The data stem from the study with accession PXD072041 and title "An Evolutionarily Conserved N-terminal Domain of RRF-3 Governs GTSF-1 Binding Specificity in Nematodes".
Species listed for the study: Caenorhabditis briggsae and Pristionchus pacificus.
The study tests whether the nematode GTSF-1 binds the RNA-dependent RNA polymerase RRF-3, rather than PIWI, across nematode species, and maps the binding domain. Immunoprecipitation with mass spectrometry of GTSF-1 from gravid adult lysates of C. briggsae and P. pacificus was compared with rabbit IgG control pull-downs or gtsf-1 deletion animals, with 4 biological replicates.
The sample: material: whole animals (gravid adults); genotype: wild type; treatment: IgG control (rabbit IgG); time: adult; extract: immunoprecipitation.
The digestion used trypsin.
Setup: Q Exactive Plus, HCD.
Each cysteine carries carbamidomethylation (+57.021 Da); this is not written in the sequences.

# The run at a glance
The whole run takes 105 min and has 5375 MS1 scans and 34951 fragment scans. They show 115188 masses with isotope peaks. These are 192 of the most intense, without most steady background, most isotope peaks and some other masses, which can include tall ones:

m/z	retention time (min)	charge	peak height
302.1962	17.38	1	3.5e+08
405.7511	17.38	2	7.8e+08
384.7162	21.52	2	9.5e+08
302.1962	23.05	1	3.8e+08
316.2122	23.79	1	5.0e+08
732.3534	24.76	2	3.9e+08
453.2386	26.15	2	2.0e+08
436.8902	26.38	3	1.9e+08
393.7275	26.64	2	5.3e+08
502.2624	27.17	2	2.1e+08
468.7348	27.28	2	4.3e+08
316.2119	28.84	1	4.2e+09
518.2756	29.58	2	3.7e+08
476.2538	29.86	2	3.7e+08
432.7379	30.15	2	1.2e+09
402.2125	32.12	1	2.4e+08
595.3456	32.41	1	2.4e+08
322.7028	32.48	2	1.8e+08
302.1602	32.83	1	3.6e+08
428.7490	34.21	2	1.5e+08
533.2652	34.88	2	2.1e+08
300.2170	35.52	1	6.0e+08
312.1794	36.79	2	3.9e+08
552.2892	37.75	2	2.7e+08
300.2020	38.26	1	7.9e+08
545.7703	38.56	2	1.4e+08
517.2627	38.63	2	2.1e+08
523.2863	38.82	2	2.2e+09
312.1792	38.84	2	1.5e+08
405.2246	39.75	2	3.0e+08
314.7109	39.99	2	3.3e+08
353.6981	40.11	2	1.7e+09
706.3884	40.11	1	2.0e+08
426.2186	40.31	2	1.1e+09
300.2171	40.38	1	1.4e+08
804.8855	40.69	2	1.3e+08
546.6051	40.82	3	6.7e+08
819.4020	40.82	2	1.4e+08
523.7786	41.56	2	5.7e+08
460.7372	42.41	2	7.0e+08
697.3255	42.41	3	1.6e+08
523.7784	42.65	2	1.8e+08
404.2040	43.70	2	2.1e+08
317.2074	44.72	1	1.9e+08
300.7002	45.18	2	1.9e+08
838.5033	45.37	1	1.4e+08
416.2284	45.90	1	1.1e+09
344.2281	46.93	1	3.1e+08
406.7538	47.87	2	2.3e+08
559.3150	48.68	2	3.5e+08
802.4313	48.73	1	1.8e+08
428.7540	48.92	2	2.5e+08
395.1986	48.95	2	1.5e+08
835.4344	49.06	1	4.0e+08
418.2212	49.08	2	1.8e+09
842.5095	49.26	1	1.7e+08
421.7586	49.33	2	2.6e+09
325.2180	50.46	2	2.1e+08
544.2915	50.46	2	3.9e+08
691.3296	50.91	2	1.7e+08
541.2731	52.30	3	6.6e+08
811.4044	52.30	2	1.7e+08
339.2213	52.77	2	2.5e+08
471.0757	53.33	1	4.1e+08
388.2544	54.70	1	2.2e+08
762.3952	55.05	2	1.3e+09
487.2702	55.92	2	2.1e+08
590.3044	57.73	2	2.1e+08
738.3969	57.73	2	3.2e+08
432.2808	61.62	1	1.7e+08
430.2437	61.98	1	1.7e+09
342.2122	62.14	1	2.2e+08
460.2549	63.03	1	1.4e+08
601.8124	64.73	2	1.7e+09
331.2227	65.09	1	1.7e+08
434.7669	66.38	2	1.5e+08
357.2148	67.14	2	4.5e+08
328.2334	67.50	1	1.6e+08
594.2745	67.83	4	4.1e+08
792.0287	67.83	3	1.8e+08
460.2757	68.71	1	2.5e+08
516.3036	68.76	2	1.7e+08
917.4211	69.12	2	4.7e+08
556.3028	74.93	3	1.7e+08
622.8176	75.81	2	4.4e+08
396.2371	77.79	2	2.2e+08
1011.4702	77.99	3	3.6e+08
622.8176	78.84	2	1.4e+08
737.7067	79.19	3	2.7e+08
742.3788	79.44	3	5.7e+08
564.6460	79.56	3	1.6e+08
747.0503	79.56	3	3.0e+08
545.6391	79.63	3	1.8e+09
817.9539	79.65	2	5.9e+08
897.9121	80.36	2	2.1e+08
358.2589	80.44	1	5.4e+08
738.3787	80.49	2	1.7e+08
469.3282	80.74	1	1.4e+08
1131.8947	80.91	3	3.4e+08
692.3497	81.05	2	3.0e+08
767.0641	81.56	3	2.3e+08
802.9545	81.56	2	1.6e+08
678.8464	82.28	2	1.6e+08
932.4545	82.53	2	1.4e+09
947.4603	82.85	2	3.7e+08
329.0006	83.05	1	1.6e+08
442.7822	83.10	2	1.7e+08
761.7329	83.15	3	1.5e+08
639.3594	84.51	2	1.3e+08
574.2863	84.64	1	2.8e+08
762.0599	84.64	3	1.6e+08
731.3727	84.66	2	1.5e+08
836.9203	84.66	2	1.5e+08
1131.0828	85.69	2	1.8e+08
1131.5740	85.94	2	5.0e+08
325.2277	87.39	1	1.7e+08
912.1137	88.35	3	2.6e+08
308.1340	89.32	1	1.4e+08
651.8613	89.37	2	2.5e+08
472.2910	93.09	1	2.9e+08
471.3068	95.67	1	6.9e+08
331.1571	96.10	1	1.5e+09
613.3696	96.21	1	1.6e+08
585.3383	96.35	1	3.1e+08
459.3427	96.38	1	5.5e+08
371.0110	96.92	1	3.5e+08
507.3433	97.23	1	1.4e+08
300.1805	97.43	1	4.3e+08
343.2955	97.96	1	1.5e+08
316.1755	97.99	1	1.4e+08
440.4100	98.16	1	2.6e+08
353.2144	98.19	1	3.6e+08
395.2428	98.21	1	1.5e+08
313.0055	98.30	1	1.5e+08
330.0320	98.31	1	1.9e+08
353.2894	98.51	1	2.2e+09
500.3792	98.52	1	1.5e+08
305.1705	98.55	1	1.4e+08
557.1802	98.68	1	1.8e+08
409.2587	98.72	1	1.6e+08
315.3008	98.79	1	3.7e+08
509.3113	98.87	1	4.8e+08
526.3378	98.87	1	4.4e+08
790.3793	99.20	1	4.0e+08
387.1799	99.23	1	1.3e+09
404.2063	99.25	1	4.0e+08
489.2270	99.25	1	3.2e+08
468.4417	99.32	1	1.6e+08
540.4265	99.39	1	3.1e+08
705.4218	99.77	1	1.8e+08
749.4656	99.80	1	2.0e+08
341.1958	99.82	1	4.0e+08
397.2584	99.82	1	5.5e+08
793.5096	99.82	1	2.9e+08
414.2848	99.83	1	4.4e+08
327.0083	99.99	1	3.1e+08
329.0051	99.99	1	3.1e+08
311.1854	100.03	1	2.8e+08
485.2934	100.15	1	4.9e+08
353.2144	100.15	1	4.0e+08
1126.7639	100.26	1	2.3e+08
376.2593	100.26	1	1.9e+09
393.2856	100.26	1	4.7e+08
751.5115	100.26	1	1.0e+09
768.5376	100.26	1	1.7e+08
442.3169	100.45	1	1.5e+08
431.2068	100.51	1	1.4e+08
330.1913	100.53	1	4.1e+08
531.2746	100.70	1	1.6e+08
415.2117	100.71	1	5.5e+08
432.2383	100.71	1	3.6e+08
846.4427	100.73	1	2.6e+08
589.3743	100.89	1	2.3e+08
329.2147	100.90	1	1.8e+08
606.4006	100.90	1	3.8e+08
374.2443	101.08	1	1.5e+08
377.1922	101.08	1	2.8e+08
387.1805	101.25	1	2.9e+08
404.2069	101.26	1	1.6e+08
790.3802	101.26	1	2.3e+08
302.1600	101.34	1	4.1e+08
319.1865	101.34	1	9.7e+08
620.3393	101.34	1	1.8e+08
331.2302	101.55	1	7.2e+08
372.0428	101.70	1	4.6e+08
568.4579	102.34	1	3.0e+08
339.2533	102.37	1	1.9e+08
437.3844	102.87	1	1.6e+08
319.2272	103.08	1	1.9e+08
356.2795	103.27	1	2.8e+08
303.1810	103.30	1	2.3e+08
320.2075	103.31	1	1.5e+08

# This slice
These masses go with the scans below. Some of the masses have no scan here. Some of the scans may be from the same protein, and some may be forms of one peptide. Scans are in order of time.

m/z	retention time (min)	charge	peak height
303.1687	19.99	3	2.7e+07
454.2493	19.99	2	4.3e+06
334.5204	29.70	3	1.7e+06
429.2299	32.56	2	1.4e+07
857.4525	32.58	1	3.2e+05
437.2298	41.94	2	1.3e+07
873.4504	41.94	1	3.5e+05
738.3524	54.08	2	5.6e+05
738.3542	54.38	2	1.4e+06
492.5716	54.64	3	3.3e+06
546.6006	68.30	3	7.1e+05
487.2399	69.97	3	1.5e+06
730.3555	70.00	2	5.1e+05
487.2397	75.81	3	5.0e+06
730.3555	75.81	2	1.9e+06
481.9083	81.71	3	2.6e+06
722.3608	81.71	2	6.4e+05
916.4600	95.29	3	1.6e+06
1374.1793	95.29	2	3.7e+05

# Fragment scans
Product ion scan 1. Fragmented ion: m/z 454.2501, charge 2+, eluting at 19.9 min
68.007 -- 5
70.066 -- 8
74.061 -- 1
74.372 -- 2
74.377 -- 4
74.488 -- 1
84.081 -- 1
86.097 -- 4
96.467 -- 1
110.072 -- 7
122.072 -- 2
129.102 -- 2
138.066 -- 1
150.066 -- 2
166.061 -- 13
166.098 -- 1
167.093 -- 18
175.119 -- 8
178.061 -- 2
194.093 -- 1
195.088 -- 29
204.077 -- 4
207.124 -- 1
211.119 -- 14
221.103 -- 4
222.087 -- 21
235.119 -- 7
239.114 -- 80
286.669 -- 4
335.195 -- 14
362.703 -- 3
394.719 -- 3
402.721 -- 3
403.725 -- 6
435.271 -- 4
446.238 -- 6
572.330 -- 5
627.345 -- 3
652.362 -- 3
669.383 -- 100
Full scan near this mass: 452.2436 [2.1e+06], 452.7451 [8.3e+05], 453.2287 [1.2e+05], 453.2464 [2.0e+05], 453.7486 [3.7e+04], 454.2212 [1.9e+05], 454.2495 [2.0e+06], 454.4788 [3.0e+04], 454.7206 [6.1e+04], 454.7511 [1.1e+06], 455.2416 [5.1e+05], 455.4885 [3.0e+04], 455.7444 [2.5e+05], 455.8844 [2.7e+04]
Peak identities: 175.119 y(1) +R, 435.271 y(3) +FI, 572.330 y(4) +H, 286.669 y(4)^2+, 669.383 y(5) +P, 335.195 y(5)^2+, 403.725 y(6)^2+ +H, 239.114 b(2) +TH, 652.362 y(5)-NH3, 221.103 b(2)-H2O, 74.061 a(1), 211.119 a(2), 207.124 int. HP-CO, 235.119 int. HP, 70.066 immonium P, 86.097 immonium L/I, 110.072 immonium H
Leading candidate: THPHFIR 99%

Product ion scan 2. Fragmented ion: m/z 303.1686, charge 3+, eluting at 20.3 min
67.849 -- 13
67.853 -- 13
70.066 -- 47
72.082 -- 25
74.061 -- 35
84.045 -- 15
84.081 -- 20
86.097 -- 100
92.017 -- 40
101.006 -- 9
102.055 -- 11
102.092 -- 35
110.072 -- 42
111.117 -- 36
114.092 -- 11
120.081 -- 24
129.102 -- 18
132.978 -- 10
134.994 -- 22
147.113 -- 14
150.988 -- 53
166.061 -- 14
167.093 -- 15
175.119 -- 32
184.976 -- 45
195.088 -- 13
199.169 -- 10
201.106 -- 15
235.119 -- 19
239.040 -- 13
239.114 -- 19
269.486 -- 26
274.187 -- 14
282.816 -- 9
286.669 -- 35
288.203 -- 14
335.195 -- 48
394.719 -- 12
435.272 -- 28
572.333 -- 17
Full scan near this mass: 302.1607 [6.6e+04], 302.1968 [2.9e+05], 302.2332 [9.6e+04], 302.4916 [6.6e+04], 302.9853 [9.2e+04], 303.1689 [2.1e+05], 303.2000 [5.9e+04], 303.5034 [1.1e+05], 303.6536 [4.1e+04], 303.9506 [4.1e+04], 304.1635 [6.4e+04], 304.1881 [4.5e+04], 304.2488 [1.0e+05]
The same neutral mass as scan 1, in a different charge state and at about the same time. The peaks in common include scan 1's b(2), y(1), y(3), y(4), y(4)^2+ and y(5)^2+.
Peak identities: 175.119 y(1) +R, 288.203 y(2) +I, 435.272 y(3) +F, 572.333 y(4) +H, 286.669 y(4)^2+, 335.195 y(5)^2+ +P, 269.486 y(6)^3+ +H, 239.114 b(2) +TH, 74.061 a(1), 235.119 int. HP, 70.066 immonium P, 86.097 immonium L/I, 110.072 immonium H, 120.081 immonium F
Leading candidate: THPHFIR 99%

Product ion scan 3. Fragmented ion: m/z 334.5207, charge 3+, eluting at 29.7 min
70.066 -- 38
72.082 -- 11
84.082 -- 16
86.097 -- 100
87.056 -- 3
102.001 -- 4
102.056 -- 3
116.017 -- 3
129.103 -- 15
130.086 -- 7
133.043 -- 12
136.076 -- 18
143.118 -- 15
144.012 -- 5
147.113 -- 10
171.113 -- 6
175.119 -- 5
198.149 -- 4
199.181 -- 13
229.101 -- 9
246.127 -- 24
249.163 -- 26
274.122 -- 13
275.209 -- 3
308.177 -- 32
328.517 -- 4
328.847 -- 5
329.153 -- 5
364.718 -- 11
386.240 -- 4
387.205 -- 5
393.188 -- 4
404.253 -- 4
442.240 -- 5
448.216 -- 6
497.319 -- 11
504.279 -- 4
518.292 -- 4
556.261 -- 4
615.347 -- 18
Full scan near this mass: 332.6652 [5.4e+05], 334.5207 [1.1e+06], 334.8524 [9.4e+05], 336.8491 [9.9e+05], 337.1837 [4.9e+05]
Peak identities: 147.113 y(1) +K, 275.209 y(2) +K, 404.253 y(3) +E, 518.292 y(4) +N, 615.347 y(5) +P, 308.177 y(5)^2+, 364.718 y(6)^2+ +I, 274.122 b(2) +CI, 387.205 b(3) +I, 129.103 y(1)-H2O, 130.086 y(1)-NH3, 386.240 y(3)-H2O, 133.043 a(1), 246.127 a(2), 328.517 prec-H2O^3+, 328.847 prec-NH3^3+, 70.066 immonium P, 84.082 immonium K-NH3, 86.097 immonium L/I, 87.056 immonium N, 102.056 immonium E
Leading candidate: CIIPNEKK 99%

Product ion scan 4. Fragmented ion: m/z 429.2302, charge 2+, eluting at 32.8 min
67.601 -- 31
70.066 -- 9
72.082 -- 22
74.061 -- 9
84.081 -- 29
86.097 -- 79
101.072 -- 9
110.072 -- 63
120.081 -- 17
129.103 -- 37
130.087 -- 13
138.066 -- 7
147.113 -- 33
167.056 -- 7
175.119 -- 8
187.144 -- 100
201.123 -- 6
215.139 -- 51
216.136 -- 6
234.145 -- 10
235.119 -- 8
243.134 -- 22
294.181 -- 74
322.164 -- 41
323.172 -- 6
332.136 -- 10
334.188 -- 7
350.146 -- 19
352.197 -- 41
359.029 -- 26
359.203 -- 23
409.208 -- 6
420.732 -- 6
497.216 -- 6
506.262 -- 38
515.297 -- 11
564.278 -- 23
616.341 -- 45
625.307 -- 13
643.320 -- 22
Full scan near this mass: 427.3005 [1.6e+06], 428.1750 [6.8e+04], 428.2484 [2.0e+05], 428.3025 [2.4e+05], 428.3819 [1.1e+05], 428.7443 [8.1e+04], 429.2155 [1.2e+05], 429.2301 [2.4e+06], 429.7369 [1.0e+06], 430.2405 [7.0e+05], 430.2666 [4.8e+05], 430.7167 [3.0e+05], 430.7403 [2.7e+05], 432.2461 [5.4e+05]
Peak identities: 147.113 y(1) +K, 294.181 y(2) +F, 409.208 y(3) +D, 506.262 y(4) +P, 643.320 y(5) +H, 322.164 y(5)^2+, 215.139 b(2) +TL, 352.197 b(3) +H, 564.278 b(5) +PD, 129.103 y(1)-H2O, 130.087 y(1)-NH3, 625.307 y(5)-H2O, 334.188 b(3)-H2O, 74.061 a(1), 187.144 a(2), 235.119 int. HP, 350.146 int. HPD, 497.216 int. HPDF, 70.066 immonium P, 84.081 immonium K-NH3, 86.097 immonium L/I, 110.072 immonium H, 120.081 immonium F
Leading candidate: TLHPDFK 99%

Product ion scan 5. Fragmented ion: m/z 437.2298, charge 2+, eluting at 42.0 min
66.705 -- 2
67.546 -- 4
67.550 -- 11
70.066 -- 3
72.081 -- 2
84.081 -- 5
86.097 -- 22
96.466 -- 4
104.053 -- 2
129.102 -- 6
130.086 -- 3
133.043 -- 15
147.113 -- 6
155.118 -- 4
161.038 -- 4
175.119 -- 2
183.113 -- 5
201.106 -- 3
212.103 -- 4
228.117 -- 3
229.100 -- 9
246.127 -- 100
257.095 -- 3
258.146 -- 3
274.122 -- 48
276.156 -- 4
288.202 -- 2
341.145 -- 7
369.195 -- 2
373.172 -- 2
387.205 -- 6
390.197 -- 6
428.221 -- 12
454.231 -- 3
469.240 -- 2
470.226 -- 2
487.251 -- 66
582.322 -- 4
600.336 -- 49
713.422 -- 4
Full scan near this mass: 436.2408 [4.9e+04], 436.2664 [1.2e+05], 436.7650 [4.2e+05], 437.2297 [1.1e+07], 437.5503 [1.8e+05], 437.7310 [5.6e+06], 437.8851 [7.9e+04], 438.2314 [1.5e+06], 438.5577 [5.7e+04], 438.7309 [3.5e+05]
Relative to scan 3, this peptide measures about 128.10 Da lighter. Shared peaks include that scan's b(2), b(3) and y(1). Moved by the same mass: that scan's y(3) to 276.156 (y(2) here), y(4) to 390.197 (y(3) here), y(5) to 487.251 (y(4) here).
Peak identities: 147.113 y(1) +K, 276.156 y(2) +E, 390.197 y(3) +N, 487.251 y(4) +P, 600.336 y(5) +I, 713.422 y(6) +I, 274.122 b(2) +CI, 387.205 b(3) +I, 129.102 y(1)-H2O, 130.086 y(1)-NH3, 258.146 y(2)-H2O, 373.172 y(3)-NH3, 469.240 y(4)-H2O, 470.226 y(4)-NH3, 582.322 y(5)-H2O, 369.195 b(3)-H2O, 133.043 a(1), 246.127 a(2), 428.221 prec-H2O^2+, 212.103 int. PN, 341.145 int. PNE, 454.231 int. IPNE, 70.066 immonium P, 84.081 immonium K-NH3, 86.097 immonium L/I
Leading candidate: CIIPNEK 99%

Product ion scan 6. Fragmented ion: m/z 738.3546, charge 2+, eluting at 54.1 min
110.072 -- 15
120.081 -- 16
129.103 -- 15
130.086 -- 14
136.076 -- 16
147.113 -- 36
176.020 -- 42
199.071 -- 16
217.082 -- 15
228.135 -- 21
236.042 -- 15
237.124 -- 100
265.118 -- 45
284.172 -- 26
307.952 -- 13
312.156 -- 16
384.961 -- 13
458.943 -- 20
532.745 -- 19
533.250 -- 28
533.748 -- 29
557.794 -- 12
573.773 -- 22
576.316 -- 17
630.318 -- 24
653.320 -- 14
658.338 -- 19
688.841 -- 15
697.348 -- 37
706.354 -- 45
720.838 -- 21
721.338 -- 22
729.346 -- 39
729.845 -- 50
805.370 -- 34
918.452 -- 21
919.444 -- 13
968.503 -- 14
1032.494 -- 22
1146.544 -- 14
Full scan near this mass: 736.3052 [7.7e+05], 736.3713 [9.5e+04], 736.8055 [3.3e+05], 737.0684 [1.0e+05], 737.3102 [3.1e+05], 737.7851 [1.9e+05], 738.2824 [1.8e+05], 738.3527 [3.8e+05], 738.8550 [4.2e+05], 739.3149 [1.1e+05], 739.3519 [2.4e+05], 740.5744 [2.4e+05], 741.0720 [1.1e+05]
Peak identities: 147.113 y(1) +K, 284.172 y(2) +H, 658.338 y(5) +NM[Oxidation]L, 805.370 y(6) +M[Oxidation], 918.452 y(7) +L, 1032.494 y(8) +N, 1146.544 y(9) +N, 573.773 y(9)^2+, 630.318 y(10)^2+ +L, 217.082 b(2) +ES, 129.103 y(1)-H2O, 130.086 y(1)-NH3, 968.503 y(8)-CH4SO, 199.071 b(2)-H2O, 312.156 b(3)-H2O, 653.320 b(6)-H2O, 706.354 prec-CH4SO^2+, 729.346 prec-H2O^2+, 729.845 prec-NH3^2+, 228.135 int. LN, 110.072 immonium H
Leading candidate: ESLNNLM[Oxidation]NM[Oxidation]LHK 99%

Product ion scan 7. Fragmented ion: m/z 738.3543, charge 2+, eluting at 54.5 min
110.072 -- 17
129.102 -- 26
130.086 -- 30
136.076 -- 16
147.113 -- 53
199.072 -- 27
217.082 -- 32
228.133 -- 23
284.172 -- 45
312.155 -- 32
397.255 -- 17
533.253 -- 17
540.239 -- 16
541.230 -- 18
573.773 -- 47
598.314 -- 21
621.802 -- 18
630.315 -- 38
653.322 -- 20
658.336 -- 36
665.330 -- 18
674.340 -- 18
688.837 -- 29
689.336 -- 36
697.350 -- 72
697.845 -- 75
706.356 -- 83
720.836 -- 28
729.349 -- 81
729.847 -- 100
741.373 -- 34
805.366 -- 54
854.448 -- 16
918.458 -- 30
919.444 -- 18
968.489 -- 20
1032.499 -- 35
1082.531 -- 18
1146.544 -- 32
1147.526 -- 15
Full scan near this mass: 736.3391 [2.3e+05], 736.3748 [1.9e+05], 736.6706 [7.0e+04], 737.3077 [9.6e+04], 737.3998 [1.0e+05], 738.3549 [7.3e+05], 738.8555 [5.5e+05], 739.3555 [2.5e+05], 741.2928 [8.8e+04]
The same precursor as scan 6 and at about the same time. Shared peaks include that scan's y(2), y(5), y(6), y(7), y(8), y(9), y(9)^2+ and y(10)^2+.
Peak identities: 147.113 y(1) +K, 284.172 y(2) +H, 397.255 y(3) +L, 658.336 y(5) +NM[Oxidation], 805.366 y(6) +M[Oxidation], 918.458 y(7) +L, 1032.499 y(8) +N, 1146.544 y(9) +N, 573.773 y(9)^2+, 630.315 y(10)^2+ +L, 217.082 b(2) +ES, 129.102 y(1)-H2O, 130.086 y(1)-NH3, 741.373 y(6)-CH4SO, 598.314 y(10)-CH4SO^2+, 621.802 y(10)-NH3^2+, 199.072 b(2)-H2O, 312.155 b(3)-H2O, 540.239 b(5)-H2O, 541.230 b(5)-NH3, 653.322 b(6)-H2O, 706.356 prec-CH4SO^2+, 729.349 prec-H2O^2+, 729.847 prec-NH3^2+, 228.133 int. LN, 110.072 immonium H
Leading candidate: ESLNNLM[Oxidation]NM[Oxidation]LHK 99%

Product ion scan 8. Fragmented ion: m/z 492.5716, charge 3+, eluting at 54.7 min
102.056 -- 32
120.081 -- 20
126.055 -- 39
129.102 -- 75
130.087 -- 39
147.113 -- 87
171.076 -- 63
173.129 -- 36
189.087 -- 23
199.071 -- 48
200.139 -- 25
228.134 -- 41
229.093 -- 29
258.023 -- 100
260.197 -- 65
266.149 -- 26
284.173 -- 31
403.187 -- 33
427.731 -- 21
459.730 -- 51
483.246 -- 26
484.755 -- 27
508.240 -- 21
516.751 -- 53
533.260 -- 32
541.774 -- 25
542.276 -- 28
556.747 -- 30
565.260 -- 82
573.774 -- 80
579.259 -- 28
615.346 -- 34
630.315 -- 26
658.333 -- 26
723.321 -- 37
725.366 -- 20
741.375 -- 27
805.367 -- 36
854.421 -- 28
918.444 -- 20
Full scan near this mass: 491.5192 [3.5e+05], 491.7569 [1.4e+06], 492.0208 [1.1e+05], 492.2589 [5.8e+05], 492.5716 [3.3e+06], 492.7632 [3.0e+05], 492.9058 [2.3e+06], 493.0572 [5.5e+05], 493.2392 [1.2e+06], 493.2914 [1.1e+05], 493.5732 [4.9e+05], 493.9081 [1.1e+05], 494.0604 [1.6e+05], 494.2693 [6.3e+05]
Same neutral mass as scan 7, at another charge and at about the same time. Recurring here: scan 7's y(1), y(2), y(5), y(6), y(7), y(9)^2+ and y(10)^2+.
Peak identities: 147.113 y(1) +K, 284.173 y(2) +H, 658.333 y(5) +NM[Oxidation]L, 805.367 y(6) +M[Oxidation], 403.187 y(6)^2+, 918.444 y(7) +L, 459.730 y(7)^2+, 516.751 y(8)^2+ +N, 573.774 y(9)^2+ +N, 630.315 y(10)^2+ +L, 129.102 y(1)-H2O, 130.087 y(1)-NH3, 741.375 y(6)-CH4SO, 427.731 y(7)-CH4SO^2+, 484.755 y(8)-CH4SO^2+, 508.240 y(8)-NH3^2+, 541.774 y(9)-CH4SO^2+, 565.260 y(9)-NH3^2+, 199.071 b(2)-H2O, 102.056 a(1), 189.087 a(2), 200.139 int. LN-CO, 228.134 int. LN, 229.093 int. NN, 542.276 y(9)-CH4SO^2+ isotope
Leading candidate: ESLNNLM[Oxidation]NM[Oxidation]LHK 99%

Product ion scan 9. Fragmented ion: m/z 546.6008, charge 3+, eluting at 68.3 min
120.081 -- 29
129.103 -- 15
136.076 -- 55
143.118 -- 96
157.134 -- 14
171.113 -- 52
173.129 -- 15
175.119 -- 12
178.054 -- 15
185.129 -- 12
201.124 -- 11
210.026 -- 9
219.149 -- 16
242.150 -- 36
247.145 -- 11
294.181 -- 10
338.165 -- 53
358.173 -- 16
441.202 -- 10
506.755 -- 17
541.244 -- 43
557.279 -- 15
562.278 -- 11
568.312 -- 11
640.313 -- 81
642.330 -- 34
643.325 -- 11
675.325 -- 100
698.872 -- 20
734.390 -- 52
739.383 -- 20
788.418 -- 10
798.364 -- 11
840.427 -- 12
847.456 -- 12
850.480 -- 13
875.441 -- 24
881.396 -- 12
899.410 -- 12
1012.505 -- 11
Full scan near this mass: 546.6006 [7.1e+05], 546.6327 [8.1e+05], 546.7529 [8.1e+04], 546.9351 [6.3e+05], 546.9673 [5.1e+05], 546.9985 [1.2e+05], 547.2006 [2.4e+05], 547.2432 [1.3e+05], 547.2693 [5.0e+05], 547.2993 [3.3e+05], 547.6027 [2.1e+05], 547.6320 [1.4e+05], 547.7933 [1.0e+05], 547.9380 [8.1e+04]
Peak identities: 294.181 y(2) +FK, 541.244 y(4) +SC, 640.313 y(5) +V, 739.383 y(6) +V, 840.427 y(7) +T, 358.173 b(3) +NKD, 568.312 b(5) +PL, 798.364 b(7) +N[Deamidated]D, 899.410 b(8) +T, 129.103 y(1)-H2O, 881.396 b(8)-H2O, 441.202 b(8)-H2O^2+, 120.081 immonium F
Leading candidate: NKDPLN[Deamidated]DTVVSCFK 95%

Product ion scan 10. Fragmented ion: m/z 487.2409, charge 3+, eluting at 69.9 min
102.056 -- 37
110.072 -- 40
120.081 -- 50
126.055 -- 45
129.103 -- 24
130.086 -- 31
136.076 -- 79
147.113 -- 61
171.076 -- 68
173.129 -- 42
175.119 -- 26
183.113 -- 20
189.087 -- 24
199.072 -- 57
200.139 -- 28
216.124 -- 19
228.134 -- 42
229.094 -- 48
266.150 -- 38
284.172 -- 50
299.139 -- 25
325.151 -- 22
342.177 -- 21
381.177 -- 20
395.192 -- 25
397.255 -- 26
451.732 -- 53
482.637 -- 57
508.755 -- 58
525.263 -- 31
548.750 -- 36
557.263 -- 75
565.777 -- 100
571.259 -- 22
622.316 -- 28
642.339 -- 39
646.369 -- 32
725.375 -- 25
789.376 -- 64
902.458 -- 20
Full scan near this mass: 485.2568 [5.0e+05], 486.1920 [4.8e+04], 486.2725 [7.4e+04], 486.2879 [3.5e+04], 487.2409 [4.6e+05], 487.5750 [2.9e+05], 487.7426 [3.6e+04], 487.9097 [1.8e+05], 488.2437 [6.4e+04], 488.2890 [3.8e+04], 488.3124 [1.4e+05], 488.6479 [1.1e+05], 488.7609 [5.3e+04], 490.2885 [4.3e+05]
Relative to scan 8, the neutral mass is about 15.99 Da lighter. The peaks in common include scan 8's y(1) and y(2). Moved by the same mass, divided by the ion's charge: that scan's y(5) to 642.339, y(6) to 789.376, y(6)^2+ to 395.192, y(7) to 902.458, y(7)^2+ to 451.732.
Peak identities: 147.113 y(1) +K, 284.172 y(2) +H, 397.255 y(3) +L, 642.339 y(5) +NM, 789.376 y(6) +M[Oxidation], 395.192 y(6)^2+, 902.458 y(7) +L, 451.732 y(7)^2+, 508.755 y(8)^2+ +N, 565.777 y(9)^2+ +N, 622.316 y(10)^2+ +L, 129.103 y(1)-H2O, 130.086 y(1)-NH3, 725.375 y(6)-CH4SO, 557.263 y(9)-NH3^2+, 199.072 b(2)-H2O, 102.056 a(1), 189.087 a(2), 200.139 int. LN-CO, 228.134 int. LN, 229.094 int. NN, 342.177 int. LNN, 110.072 immonium H
Leading candidate: ESLNNLM[Oxidation]NMLHK 95%

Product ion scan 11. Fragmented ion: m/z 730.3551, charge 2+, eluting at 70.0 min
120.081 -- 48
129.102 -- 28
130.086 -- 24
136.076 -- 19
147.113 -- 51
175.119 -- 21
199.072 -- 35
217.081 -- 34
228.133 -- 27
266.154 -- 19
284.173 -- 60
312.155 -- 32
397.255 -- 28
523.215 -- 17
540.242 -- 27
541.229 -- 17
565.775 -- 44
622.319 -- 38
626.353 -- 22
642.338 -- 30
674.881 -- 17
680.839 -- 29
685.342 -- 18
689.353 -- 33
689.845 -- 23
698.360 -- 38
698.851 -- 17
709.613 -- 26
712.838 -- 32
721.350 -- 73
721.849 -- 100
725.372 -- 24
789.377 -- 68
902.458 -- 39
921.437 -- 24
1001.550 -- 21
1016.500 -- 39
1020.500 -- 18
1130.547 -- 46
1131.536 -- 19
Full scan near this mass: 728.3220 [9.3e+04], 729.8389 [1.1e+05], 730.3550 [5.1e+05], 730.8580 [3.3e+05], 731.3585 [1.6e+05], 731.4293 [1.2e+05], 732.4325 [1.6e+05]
Same neutral mass as scan 10, at another charge and at about the same time. Shared peaks include scan 10's y(1), y(2), y(3), y(5), y(6), y(7), y(9)^2+ and y(10)^2+.
Peak identities: 147.113 y(1) +K, 284.173 y(2) +H, 397.255 y(3) +L, 642.338 y(5) +NM, 789.377 y(6) +M[Oxidation], 902.458 y(7) +L, 1016.500 y(8) +N, 1130.547 y(9) +N, 565.775 y(9)^2+, 622.319 y(10)^2+ +L, 217.081 b(2) +ES, 129.102 y(1)-H2O, 130.086 y(1)-NH3, 725.372 y(6)-CH4SO, 199.072 b(2)-H2O, 312.155 b(3)-H2O, 540.242 b(5)-H2O, 541.229 b(5)-NH3, 698.360 prec-CH4SO^2+, 721.350 prec-H2O^2+, 721.849 prec-NH3^2+, 228.133 int. LN
Leading candidate: ESLNNLM[Oxidation]NMLHK 95%

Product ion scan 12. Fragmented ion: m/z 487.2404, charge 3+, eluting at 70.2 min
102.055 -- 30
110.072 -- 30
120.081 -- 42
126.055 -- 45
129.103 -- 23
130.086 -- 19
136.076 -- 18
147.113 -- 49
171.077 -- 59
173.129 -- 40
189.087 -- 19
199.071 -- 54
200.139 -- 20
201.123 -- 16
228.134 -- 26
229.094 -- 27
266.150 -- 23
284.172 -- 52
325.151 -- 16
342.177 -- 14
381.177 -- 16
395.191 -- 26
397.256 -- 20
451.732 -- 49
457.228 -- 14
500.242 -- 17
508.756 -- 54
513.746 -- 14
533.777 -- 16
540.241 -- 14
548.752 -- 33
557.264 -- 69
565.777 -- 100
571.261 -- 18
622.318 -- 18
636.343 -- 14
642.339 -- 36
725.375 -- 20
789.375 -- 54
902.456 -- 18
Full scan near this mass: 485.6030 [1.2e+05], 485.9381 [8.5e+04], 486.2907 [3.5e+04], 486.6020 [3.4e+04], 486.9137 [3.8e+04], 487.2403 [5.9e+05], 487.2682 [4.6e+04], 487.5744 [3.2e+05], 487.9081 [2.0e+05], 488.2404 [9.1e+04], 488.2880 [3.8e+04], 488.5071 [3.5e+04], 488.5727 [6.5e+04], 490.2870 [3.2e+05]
Same precursor as scan 10 and at about the same time. Recurring here: scan 10's y(5), y(6), y(6)^2+, y(7), y(7)^2+, y(8)^2+, y(9)^2+ and y(10)^2+.
Peak identities: 147.113 y(1) +K, 284.172 y(2) +H, 397.256 y(3) +L, 642.339 y(5) +NM, 789.375 y(6) +M[Oxidation], 395.191 y(6)^2+, 902.456 y(7) +L, 451.732 y(7)^2+, 508.756 y(8)^2+ +N, 565.777 y(9)^2+ +N, 622.318 y(10)^2+ +L, 129.103 y(1)-H2O, 130.086 y(1)-NH3, 725.375 y(6)-CH4SO, 500.242 y(8)-NH3^2+, 533.777 y(9)-CH4SO^2+, 557.264 y(9)-NH3^2+, 199.071 b(2)-H2O, 540.241 b(5)-H2O, 102.055 a(1), 189.087 a(2), 173.129 int. SL-CO, 200.139 int. LN-CO, 201.123 int. SL, 228.134 int. LN, 229.094 int. NN, 342.177 int. LNN, 110.072 immonium H
Leading candidate: ESLNNLM[Oxidation]NMLHK 95%

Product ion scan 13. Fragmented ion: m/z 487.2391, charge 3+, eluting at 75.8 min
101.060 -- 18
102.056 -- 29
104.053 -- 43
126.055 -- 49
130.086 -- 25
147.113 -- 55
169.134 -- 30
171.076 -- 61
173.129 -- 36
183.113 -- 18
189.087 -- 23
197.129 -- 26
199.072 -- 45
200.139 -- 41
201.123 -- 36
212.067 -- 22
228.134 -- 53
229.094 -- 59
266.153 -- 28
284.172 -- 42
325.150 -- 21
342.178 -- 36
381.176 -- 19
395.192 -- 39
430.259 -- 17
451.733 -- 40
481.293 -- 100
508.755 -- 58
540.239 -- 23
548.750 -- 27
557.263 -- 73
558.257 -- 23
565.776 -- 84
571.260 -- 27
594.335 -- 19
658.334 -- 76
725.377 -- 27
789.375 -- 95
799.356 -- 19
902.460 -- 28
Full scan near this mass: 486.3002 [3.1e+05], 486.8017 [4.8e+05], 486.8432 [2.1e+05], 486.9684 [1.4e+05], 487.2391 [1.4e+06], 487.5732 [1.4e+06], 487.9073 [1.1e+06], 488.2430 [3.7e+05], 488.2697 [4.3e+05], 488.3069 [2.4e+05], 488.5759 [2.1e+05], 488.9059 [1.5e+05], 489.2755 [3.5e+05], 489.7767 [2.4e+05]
Same neutral mass as scan 11, in a different charge state, but 6 min later. A modification may sit on another residue here, which would move the fragments between the two sites. Shared peaks include scan 11's y(1), y(2), y(6), y(7) and y(9)^2+.
Peak identities: 147.113 y(1) +K, 284.172 y(2) +H, 658.334 y(5) +NM[Oxidation]L, 789.375 y(6) +M, 395.192 y(6)^2+, 902.460 y(7) +L, 451.733 y(7)^2+, 508.755 y(8)^2+ +N, 565.776 y(9)^2+ +N, 558.257 b(5), 130.086 y(1)-NH3, 594.335 y(5)-CH4SO, 725.377 y(6)-CH4SO, 557.263 y(9)-NH3^2+, 199.072 b(2)-H2O, 540.239 b(5)-H2O, 102.056 a(1), 189.087 a(2), 173.129 int. SL-CO, 183.113 int. SL-H2O, 200.139 int. LN-CO, 201.123 int. SL, 228.134 int. LN, 229.094 int. NN, 342.178 int. LNN, 104.053 immonium M
Leading candidate: ESLNNLMNM[Oxidation]LHK 98%

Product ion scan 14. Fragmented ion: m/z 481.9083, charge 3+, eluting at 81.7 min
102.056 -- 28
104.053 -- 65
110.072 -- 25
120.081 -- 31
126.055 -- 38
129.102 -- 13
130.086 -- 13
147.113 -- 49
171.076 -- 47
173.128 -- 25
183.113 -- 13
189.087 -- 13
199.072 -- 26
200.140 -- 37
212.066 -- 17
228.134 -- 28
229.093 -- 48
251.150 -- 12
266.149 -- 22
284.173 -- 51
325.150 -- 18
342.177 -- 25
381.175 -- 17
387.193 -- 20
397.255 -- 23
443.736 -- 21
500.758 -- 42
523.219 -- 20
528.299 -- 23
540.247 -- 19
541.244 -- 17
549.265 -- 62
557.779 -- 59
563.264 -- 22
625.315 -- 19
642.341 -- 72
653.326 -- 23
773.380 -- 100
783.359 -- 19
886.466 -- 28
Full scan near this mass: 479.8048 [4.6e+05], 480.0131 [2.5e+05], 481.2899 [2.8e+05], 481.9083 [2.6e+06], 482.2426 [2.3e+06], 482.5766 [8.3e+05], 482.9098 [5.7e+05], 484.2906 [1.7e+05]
Compared with scan 13, the neutral mass is about 15.99 Da lighter. Shared peaks include that scan's y(1) and y(2). Shifted by that mass, divided by the ion's charge: scan 13's y(5) to 642.341, y(6) to 773.380, y(6)^2+ to 387.193, y(7) to 886.466, y(7)^2+ to 443.736.
Peak identities: 147.113 y(1) +K, 284.173 y(2) +H, 397.255 y(3) +L, 528.299 y(4) +M, 642.341 y(5) +N, 773.380 y(6) +M, 387.193 y(6)^2+, 886.466 y(7) +L, 443.736 y(7)^2+, 500.758 y(8)^2+ +N, 557.779 y(9)^2+ +N, 129.102 y(1)-H2O, 130.086 y(1)-NH3, 625.315 y(5)-NH3, 549.265 y(9)-NH3^2+, 199.072 b(2)-H2O, 540.247 b(5)-H2O, 653.326 b(6)-H2O, 102.056 a(1), 189.087 a(2), 200.140 int. LN-CO, 228.134 int. LN, 229.093 int. NN, 251.150 int. LH, 342.177 int. LNN, 104.053 immonium M, 110.072 immonium H
Leading candidate: ESLNNLMNMLHK 99%

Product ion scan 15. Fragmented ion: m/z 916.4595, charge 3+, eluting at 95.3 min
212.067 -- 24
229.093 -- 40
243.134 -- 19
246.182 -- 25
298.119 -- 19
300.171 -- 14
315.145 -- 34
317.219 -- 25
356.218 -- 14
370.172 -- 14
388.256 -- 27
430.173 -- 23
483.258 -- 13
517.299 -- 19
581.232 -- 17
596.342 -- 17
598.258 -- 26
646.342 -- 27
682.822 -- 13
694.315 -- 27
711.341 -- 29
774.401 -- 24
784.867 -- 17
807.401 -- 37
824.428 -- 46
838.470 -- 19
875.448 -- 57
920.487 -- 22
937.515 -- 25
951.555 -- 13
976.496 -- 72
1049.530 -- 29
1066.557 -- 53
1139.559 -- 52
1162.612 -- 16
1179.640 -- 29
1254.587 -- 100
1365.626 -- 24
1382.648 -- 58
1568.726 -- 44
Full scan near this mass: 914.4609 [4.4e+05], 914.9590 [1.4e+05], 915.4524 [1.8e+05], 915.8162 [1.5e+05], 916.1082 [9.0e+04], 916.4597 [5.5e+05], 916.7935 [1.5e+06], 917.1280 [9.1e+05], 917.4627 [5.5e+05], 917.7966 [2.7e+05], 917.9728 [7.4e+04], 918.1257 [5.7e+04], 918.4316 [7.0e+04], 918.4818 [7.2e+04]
Peak identities: 246.182 y(2) +VK, 317.219 y(3) +A, 388.256 y(4) +A, 517.299 y(5) +E, 646.342 y(6) +E, 774.401 y(7) +Q, 875.448 y(8) +T, 976.496 y(9) +T, 1139.559 y(10) +Y, 1254.587 y(11) +D, 1382.648 y(12) +Q, 1568.726 y(13) +W, 784.867 y(13)^2+, 229.093 b(2) +NN, 598.258 b(6), 711.341 b(7) +L, 824.428 b(8) +L, 937.515 b(9) +L, 1066.557 b(10) +E, 1179.640 b(11) +I, 1365.626 y(12)-NH3, 682.822 y(12)-H2O^2+, 212.067 b(2)-NH3, 581.232 b(6)-NH3, 694.315 b(7)-NH3, 807.401 b(8)-NH3, 920.487 b(9)-NH3, 1049.530 b(10)-NH3, 1162.612 b(11)-NH3, 243.134 int. LE, 300.171 int. IW, 315.145 int. WQ, 356.218 int. LLE, 370.172 int. PSNA, 430.173 int. WQD, 483.258 int. PSNAL, 596.342 int. PSNALL
Leading candidate: NNPSNALLLEIWQDYTTQEEAAVK 99%

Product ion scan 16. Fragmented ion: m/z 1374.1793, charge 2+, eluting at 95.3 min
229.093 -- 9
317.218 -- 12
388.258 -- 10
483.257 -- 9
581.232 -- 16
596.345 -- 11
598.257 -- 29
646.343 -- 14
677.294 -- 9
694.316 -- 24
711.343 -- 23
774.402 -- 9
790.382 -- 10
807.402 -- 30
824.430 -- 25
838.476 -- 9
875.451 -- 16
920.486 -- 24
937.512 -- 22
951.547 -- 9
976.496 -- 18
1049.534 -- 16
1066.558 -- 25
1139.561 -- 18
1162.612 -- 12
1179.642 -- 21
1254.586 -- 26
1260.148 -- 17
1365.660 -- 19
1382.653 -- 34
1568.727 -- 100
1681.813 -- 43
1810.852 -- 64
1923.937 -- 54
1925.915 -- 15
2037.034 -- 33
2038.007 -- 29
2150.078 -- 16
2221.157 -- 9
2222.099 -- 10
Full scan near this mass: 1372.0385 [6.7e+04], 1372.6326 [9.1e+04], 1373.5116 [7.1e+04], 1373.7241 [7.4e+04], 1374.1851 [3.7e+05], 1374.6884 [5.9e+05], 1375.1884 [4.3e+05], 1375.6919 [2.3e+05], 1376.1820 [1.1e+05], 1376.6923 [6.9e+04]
The same neutral mass as scan 15, in a different charge state and at about the same time. The peaks in common include scan 15's y(6), y(7), y(8), y(9), y(10), y(11), y(12) and y(13).
Peak identities: 317.218 y(3) +AVK, 388.258 y(4) +A, 646.343 y(6) +EE, 774.402 y(7) +Q, 875.451 y(8) +T, 976.496 y(9) +T, 1139.561 y(10) +Y, 1254.586 y(11) +D, 1382.653 y(12) +Q, 1568.727 y(13) +W, 1681.813 y(14) +I, 1810.852 y(15) +E, 1923.937 y(16) +L, 2037.034 y(17) +L, 2221.157 y(19) +AL, 1260.148 y(22)^2+ +PSN, 229.093 b(2) +NN, 598.257 b(6), 711.343 b(7) +L, 824.430 b(8) +L, 937.512 b(9) +L, 1066.558 b(10) +E, 1179.642 b(11) +I, 581.232 b(6)-NH3, 694.316 b(7)-NH3, 807.402 b(8)-NH3, 920.486 b(9)-NH3, 1049.534 b(10)-NH3, 1162.612 b(11)-NH3, 1365.660 prec-NH3^2+, 483.257 int. PSNAL, 596.345 int. PSNALL
Leading candidate: NNPSNALLLEIWQDYTTQEEAAVK 99%

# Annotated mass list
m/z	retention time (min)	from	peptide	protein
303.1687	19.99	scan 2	THPHFIR	Unc-54 (A0A2A6B7G8)
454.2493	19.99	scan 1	THPHFIR	Unc-54 (A0A2A6B7G8)
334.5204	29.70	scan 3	CIIPNEKK	Unc-54 (A0A2A6B7G8)
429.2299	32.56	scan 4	TLHPDFK	Unc-54 (A0A2A6B7G8)
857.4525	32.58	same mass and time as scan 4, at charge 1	TLHPDFK	Unc-54 (A0A2A6B7G8)
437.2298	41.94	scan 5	CIIPNEK	Unc-54 (A0A2A6B7G8)
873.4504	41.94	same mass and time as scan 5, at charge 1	CIIPNEK	Unc-54 (A0A2A6B7G8)
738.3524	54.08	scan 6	ESLNNLM[Oxidation]NM[Oxidation]LHK	Unc-54 (A0A2A6B7G8)
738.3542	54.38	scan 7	ESLNNLM[Oxidation]NM[Oxidation]LHK	Unc-54 (A0A2A6B7G8)
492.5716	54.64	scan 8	ESLNNLM[Oxidation]NM[Oxidation]LHK	Unc-54 (A0A2A6B7G8)
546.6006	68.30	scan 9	NKDPLN[Deamidated]DTVVSCFK	Unc-54 (A0A2A6B7G8)
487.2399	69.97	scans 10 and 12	ESLNNLM[Oxidation]NMLHK	Unc-54 (A0A2A6B7G8)
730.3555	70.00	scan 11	ESLNNLM[Oxidation]NMLHK	Unc-54 (A0A2A6B7G8)
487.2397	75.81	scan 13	ESLNNLMNM[Oxidation]LHK	Unc-54 (A0A2A6B7G8)
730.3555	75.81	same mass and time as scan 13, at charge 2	ESLNNLMNM[Oxidation]LHK	Unc-54 (A0A2A6B7G8)
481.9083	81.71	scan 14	ESLNNLMNMLHK	Unc-54 (A0A2A6B7G8)
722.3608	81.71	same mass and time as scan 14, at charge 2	ESLNNLMNMLHK	Unc-54 (A0A2A6B7G8)
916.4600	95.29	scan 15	NNPSNALLLEIWQDYTTQEEAAVK	Unc-54 (A0A2A6B7G8)
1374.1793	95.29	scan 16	NNPSNALLLEIWQDYTTQEEAAVK	Unc-54 (A0A2A6B7G8)

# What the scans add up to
- Scans 1, 2, 3, 4, 5, 6, 7, 8, 9, 10, 11, 12, 13, 14, 15 and 16: 7 peptides of Unc-54 (WBGene00117763, A0A2A6B7G8, Pristionchus pacificus). These scans cover residues 601-638, 664-690 and 724-730 of its 1973 residues.